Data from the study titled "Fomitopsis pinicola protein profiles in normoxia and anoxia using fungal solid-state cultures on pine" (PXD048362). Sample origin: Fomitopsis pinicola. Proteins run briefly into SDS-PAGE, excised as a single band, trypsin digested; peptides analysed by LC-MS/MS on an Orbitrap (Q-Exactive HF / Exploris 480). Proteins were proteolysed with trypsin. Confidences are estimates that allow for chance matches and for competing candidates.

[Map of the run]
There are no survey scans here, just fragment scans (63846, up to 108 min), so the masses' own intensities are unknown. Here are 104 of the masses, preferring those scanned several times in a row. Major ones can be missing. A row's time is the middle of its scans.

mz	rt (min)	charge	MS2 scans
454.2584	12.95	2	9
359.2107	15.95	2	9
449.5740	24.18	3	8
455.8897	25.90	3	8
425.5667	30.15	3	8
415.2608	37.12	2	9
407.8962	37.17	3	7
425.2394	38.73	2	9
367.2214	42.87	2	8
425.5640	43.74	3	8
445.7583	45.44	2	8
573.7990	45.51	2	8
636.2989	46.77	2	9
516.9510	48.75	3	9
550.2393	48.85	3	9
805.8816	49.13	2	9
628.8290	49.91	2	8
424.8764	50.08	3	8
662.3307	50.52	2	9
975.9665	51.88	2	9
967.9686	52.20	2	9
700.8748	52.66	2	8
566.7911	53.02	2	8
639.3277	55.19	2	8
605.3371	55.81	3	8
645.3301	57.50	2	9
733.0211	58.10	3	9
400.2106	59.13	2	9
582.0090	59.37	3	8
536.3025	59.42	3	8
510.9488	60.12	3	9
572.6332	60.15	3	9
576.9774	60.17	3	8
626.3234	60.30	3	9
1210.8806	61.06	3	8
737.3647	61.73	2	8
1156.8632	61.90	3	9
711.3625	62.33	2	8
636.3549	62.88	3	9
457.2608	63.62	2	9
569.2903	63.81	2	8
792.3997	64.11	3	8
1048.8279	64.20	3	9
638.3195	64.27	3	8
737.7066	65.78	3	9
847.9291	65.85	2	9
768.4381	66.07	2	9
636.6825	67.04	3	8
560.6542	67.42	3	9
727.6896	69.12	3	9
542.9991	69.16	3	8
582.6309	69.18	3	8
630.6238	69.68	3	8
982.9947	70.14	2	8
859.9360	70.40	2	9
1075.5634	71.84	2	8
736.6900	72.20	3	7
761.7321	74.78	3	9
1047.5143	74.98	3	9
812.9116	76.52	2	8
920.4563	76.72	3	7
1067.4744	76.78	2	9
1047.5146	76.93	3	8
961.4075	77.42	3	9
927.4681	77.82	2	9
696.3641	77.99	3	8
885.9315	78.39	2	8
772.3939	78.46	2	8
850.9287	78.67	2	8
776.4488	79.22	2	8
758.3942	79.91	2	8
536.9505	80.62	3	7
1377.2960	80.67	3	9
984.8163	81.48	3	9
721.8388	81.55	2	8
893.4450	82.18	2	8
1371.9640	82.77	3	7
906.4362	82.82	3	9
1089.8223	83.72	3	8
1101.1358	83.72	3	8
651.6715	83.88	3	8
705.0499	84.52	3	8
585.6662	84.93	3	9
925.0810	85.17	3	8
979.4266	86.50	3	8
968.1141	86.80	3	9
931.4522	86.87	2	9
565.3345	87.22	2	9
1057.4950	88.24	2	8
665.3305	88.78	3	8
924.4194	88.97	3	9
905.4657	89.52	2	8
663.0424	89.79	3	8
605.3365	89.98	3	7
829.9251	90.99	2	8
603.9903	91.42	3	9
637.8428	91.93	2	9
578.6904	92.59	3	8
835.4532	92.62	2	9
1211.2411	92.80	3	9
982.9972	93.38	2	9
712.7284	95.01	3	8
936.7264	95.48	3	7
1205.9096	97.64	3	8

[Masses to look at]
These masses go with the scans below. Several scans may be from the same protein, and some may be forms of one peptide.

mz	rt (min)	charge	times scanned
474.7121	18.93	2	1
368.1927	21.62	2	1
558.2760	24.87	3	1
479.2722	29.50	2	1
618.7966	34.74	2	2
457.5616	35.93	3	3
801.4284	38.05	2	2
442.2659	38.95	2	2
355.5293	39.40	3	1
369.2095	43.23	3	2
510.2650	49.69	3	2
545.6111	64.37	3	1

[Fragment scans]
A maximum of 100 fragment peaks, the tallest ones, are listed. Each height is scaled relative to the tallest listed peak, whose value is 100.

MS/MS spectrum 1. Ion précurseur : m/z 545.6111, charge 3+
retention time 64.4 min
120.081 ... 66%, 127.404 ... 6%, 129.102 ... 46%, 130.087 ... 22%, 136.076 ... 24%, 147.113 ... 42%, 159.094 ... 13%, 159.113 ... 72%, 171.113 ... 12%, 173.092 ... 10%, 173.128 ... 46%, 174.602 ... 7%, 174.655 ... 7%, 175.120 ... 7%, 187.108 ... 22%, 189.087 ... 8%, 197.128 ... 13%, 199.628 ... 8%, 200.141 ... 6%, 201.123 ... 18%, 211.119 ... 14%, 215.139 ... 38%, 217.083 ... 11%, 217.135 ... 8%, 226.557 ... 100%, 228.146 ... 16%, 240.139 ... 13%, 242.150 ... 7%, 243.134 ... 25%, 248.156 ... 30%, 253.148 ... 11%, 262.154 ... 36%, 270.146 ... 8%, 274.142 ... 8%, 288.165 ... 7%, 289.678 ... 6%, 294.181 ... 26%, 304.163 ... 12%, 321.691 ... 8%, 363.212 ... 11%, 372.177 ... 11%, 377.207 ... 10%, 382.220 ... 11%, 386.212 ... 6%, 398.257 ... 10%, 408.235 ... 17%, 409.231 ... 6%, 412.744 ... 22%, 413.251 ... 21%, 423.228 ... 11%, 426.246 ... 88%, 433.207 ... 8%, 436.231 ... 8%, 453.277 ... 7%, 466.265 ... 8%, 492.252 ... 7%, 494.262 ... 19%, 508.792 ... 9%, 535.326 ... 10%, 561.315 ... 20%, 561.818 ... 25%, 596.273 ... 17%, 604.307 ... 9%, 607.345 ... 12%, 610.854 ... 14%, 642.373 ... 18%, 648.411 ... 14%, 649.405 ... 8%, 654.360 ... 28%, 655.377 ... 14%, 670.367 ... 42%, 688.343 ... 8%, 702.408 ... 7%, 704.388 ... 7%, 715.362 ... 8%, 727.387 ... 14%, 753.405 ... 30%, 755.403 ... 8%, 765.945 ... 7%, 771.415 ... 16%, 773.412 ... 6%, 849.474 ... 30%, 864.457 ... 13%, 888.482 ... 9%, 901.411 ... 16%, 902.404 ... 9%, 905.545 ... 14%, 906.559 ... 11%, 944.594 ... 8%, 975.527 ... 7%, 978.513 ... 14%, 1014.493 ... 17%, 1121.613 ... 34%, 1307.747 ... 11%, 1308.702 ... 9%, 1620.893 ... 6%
Match: QLEIHLGTFYEER (0.90)
Assignments:
120.081	immonium F
136.076	immonium Y
175.120	y1
242.150	b2
304.163	y2
372.177	y5 2+
433.207	y3
466.265	b4-H2O
596.273	y4
604.307	b5-NH3
688.343	y11-H2O 2+
901.411	y7
1014.493	y8
Probably mixed in: LEELIAFEK, 2+, precursor 546.30. Ions: y1 147.113, b2 243.134, y3 423.228, y4 494.262, y5 607.345, y7 849.474

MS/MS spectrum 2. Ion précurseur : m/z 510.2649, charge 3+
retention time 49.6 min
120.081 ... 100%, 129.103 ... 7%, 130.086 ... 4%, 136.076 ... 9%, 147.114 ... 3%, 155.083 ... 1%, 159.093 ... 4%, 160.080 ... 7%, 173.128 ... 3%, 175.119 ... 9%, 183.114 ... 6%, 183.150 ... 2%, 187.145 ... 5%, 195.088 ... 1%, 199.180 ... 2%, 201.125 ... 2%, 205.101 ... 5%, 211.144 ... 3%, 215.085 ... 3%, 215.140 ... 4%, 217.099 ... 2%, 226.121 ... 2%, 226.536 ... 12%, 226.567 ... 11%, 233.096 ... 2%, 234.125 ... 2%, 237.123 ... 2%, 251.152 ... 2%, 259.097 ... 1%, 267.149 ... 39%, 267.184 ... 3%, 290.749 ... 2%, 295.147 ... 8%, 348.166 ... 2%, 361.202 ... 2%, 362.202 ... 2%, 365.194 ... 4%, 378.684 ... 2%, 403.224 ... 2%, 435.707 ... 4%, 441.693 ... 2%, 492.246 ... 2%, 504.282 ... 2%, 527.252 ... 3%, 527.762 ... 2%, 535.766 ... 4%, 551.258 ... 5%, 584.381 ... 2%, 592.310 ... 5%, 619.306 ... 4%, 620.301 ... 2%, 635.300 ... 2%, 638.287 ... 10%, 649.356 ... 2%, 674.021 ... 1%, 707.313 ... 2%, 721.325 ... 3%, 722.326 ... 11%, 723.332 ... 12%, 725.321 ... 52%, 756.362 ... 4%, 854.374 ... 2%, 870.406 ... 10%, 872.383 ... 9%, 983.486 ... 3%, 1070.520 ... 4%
Match: MTLLSLNHDTVER (0.90)
Assignments:
175.119	y1
205.101	a2
215.085	b2-H2O
233.096	b2
378.684	y6 2+
403.224	y3
435.707	y7 2+
492.246	y8 2+
504.282	y4
527.252	y9-NH3 2+
535.766	y9 2+
592.310	y10 2+
619.306	y5
756.362	y6
870.406	y7
983.486	y8
1070.520	y9

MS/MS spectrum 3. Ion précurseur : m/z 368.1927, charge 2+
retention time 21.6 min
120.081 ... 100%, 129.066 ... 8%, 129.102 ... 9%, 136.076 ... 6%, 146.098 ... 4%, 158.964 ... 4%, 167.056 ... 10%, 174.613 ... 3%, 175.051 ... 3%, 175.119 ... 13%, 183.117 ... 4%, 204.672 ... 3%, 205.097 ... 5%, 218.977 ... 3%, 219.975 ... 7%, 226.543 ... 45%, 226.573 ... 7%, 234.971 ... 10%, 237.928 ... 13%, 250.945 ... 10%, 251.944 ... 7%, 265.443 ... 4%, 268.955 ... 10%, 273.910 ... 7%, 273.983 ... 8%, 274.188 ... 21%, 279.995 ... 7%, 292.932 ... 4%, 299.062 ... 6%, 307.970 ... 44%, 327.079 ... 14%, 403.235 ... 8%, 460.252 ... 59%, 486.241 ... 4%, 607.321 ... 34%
Match: GAFGEVR (0.99)
Assignments:
120.081	immonium F
129.066	b2
175.119	y1
205.097	internal FG
274.188	y2
403.235	y3
460.252	y4
607.321	y5

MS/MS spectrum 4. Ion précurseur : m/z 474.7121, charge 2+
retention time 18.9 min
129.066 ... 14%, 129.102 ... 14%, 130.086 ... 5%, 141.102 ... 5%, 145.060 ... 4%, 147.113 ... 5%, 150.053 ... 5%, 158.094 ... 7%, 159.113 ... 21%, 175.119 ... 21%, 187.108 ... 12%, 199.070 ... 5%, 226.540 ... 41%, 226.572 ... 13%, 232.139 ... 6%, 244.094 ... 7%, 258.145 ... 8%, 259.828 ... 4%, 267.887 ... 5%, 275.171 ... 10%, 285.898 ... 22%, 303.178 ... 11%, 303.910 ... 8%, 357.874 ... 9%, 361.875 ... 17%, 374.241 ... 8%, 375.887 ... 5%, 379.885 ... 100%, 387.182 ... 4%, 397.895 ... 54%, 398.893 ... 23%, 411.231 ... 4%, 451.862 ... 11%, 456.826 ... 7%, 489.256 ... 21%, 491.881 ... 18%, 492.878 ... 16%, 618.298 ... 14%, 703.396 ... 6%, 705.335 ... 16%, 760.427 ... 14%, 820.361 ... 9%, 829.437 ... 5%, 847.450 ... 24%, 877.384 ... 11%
Match: AGDSEWAGR (0.99)
Assignments:
129.066	b2
158.094	y1-NH3
175.119	y1
232.139	y2
244.094	b3
303.178	y3
489.256	y4
618.298	y5
705.335	y6
820.361	y7
877.384	y8
Probably mixed in: VSGSELVQK, 2+, precursor 473.76. Ions: y1 147.113, b2 187.108, y2 275.171, y3 374.241, y6 703.396, y7 760.427, y8 847.450

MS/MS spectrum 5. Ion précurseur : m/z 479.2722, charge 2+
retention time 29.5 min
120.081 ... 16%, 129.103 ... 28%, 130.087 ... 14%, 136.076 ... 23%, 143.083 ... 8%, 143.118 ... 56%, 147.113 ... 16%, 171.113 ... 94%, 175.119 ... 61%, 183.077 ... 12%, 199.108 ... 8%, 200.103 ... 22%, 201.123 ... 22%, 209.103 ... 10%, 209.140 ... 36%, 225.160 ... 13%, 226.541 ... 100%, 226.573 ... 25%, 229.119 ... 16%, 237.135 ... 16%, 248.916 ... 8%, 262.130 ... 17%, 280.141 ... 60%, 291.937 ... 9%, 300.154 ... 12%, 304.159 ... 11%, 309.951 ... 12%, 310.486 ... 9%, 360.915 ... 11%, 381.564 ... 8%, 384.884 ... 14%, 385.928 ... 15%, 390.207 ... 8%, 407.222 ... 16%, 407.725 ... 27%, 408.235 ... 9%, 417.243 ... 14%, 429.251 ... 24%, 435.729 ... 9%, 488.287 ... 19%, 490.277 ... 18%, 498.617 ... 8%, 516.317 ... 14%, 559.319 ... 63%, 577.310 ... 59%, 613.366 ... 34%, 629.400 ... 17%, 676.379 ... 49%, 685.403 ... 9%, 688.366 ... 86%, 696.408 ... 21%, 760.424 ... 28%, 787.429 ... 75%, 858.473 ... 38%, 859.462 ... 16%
Match: VAVEAAIER (0.99)
Assignments:
143.118	a2
171.113	b2
175.119	y1
300.154	internal AVE
304.159	y2
417.243	y3
488.287	y4
559.319	y5
688.366	y6
787.429	y7
858.473	y8

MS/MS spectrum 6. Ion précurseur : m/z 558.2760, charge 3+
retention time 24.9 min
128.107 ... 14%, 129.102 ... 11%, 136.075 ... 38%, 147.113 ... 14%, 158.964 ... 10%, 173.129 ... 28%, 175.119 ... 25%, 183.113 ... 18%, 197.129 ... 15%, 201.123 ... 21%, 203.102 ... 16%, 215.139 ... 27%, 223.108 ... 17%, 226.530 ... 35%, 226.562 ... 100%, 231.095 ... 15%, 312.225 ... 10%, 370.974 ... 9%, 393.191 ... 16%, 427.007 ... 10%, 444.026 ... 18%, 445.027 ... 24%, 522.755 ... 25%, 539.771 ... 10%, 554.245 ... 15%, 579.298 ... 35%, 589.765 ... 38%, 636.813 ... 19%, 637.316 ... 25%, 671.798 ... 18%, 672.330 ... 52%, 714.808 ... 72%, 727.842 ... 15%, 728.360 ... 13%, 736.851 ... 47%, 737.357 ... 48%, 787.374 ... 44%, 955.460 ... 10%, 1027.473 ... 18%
Match: VTEADIAEGEERPTR (0.99)
Assignments:
173.129	a2
175.119	y1
183.113	b2-H2O
201.123	b2
522.755	y9 2+
579.298	y10 2+
636.813	y11 2+
637.316	y11 2+ isotope
672.330	y12 2+
727.842	y13-H2O 2+
736.851	y13 2+
737.357	y13 2+ isotope
787.374	y14 2+
955.460	y8-H2O
1027.473	y9-NH3

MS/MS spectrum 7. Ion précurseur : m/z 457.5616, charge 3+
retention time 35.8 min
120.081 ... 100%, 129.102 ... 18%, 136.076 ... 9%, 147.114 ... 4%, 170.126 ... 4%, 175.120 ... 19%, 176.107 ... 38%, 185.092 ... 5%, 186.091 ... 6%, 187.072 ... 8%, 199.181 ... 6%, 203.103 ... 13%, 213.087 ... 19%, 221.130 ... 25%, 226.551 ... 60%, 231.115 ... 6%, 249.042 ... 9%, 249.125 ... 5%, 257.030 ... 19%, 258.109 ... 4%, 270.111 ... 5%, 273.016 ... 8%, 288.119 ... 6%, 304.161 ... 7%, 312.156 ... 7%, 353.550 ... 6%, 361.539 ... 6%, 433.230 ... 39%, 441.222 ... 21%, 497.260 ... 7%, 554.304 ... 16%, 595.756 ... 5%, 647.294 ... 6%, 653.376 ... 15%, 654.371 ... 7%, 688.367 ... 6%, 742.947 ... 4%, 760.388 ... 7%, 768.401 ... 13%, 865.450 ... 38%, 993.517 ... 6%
Match: FTEGAPDVLHER (0.99)
Assignments:
120.081	immonium F
175.120	y1
185.092	internal PD-CO
187.072	internal EG
213.087	internal PD
221.130	a2
231.115	b2-H2O
249.125	b2
258.109	internal EGA
270.111	internal TEG-H2O
288.119	internal TEG
304.161	y2
312.156	internal PDV
433.230	y7 2+
441.222	y3
497.260	y9 2+
554.304	y4
653.376	y5
768.401	y6
865.450	y7
993.517	y9

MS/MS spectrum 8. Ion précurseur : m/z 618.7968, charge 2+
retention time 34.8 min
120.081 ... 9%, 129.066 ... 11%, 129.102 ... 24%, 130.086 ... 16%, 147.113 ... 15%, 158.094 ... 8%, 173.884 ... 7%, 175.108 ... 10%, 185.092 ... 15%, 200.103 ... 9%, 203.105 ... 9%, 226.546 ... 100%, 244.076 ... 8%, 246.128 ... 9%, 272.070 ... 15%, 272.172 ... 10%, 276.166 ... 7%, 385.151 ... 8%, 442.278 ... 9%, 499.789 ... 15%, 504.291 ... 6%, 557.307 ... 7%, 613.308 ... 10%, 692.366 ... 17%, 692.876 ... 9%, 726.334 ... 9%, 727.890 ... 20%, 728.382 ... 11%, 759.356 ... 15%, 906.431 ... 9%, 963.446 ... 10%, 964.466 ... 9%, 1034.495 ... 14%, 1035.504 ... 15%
Match: TTAGFSDDAVPR (0.99)
Assignments:
120.081	immonium F
158.094	y1-NH3
175.108	a2
185.092	b2-H2O
203.105	b2
272.172	y2
442.278	y4
557.307	y5
759.356	y7
906.431	y8
963.446	y9
1034.495	y10
1035.504	y10 isotope

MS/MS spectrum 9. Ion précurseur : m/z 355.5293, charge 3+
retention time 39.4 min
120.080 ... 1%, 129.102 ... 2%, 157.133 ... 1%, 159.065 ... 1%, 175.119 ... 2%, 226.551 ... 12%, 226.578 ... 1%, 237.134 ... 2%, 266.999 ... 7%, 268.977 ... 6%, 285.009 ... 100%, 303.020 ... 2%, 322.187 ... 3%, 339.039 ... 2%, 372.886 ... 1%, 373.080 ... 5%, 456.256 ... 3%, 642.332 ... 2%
Match: TKLGLDDFR (0.40)
Assignments:
120.080	immonium F
175.119	y1
322.187	y2

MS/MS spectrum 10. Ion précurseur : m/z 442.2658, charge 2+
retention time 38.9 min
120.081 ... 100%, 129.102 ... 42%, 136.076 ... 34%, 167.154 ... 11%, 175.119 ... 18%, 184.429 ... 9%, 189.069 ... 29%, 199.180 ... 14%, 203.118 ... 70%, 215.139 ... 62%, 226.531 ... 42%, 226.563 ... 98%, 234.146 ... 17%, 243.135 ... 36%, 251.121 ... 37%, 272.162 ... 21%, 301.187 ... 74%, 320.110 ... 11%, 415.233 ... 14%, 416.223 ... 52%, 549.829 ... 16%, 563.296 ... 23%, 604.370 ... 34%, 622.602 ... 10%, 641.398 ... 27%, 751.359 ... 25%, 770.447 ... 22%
Match: IELINPGK (0.98)
Assignments:
129.102	y1-H2O
215.139	a2
243.135	b2
301.187	y3
415.233	y4
641.398	y6
770.447	y7

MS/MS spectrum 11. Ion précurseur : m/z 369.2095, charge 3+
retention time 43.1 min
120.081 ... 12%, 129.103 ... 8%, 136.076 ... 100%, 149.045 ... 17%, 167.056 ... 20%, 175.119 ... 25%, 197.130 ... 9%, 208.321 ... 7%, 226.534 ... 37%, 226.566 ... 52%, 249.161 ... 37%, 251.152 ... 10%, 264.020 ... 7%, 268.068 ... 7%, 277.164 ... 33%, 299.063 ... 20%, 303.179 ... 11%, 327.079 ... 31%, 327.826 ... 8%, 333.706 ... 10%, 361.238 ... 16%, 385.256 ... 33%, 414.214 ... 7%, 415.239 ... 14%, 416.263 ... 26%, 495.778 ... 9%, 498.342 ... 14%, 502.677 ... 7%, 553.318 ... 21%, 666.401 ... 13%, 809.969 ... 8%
Match: YIYLHIGAR (0.99)
Assignments:
136.076	immonium Y
175.119	y1
249.161	a2
251.152	internal LH
277.164	y5 2+
303.179	y3
333.706	y6 2+
414.214	internal YLH
415.239	y7 2+
416.263	y4
553.318	y5
666.401	y6

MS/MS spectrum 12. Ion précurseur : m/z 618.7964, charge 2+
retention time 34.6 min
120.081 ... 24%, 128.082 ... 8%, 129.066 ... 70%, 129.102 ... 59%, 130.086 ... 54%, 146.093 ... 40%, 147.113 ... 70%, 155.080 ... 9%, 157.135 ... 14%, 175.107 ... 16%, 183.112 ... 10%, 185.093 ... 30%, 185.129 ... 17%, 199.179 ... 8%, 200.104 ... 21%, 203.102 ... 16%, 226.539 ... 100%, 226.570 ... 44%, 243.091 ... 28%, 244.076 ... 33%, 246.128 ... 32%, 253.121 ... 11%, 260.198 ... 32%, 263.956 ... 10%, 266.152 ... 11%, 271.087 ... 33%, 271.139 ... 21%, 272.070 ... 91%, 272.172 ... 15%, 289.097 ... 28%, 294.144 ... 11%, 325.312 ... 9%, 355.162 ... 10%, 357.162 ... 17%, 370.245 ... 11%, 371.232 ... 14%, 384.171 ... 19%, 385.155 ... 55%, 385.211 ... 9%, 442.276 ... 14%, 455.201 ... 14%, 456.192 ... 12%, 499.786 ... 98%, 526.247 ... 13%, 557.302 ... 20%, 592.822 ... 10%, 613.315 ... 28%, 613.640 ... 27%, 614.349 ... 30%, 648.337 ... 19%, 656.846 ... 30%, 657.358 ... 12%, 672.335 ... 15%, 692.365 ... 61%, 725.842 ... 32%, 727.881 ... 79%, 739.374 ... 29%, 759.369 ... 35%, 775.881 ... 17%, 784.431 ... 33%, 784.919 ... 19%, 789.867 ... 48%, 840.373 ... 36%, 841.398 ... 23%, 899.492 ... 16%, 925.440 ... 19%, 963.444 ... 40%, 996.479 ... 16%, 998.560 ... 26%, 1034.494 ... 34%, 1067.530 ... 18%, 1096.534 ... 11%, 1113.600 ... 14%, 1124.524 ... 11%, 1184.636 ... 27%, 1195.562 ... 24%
The same precursor as scan 8 and at about the same time. Recurring here: that scan's b2, y2, y4, y5, y7, y9 and y10.
Match: TTAGFSDDAVPR (0.90)
Assignments:
120.081	immonium F
175.107	a2
185.093	b2-H2O
203.102	b2
272.172	y2
442.276	y4
557.302	y5
672.335	y6
759.369	y7
963.444	y9
1034.494	y10

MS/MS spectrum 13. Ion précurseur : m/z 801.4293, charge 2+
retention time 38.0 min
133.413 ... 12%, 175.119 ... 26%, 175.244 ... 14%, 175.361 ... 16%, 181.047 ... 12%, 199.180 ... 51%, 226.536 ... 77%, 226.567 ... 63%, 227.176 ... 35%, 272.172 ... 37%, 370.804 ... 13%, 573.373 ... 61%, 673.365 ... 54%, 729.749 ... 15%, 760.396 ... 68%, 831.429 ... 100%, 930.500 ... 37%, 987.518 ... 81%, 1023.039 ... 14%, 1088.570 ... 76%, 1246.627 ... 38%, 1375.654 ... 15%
Match: LLESATGVASPTTQAR (0.99)
Assignments:
175.119	y1
199.180	a2
227.176	b2
673.365	y6
760.396	y7
831.429	y8
930.500	y9
987.518	y10
1088.570	y11
1246.627	y13

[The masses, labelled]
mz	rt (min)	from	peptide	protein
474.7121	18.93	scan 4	AGDSEWAGR	F-box domain-containing protein (S8DUP3)
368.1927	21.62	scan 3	GAFGEVR	non-specific serine/threonine protein kinase (S8FRF6)
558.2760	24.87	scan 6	VTEADIAEGEERPTR	F-box domain-containing protein (S8DUP3)
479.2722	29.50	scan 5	VAVEAAIER	non-specific serine/threonine protein kinase (S8FRF6)
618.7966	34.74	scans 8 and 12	TTAGFSDDAVPR	non-specific serine/threonine protein kinase (S8FRF6)
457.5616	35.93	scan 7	FTEGAPDVLHER	F-box domain-containing protein (S8DUP3)
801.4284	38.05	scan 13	LLESATGVASPTTQAR	non-specific serine/threonine protein kinase (S8FRF6)
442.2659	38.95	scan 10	IELINPGK	F-box domain-containing protein (S8DUP3)
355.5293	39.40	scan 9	TKLGLDDFR (only a guess)	non-specific serine/threonine protein kinase (S8FRF6), if the peptide is right
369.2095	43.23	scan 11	YIYLHIGAR	F-box domain-containing protein (S8DUP3)
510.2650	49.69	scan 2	MTLLSLNHDTVER	F-box domain-containing protein (S8DUP3)
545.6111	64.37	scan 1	QLEIHLGTFYEER	F-box domain-containing protein (S8DUP3)

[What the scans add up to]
- Scans 1, 2, 4, 6, 7, 10 and 11: 7 peptides of F-box domain-containing protein (FOMPIDRAFT_1025219, S8DUP3, Fomitopsis schrenkii). These scans cover residues 7-19, 79-91, 233-247, 279-290, 331-338 and 395-412 of its 464 residues.
- Scans 3, 5, 8, 12 and 13: 4 peptides of non-specific serine/threonine protein kinase (FOMPIDRAFT_1142154, S8FRF6, Fomitopsis schrenkii). These scans cover residues 31-42, 56-64, 122-128 and 273-288 of its 486 residues. Scan 9 may belong here too.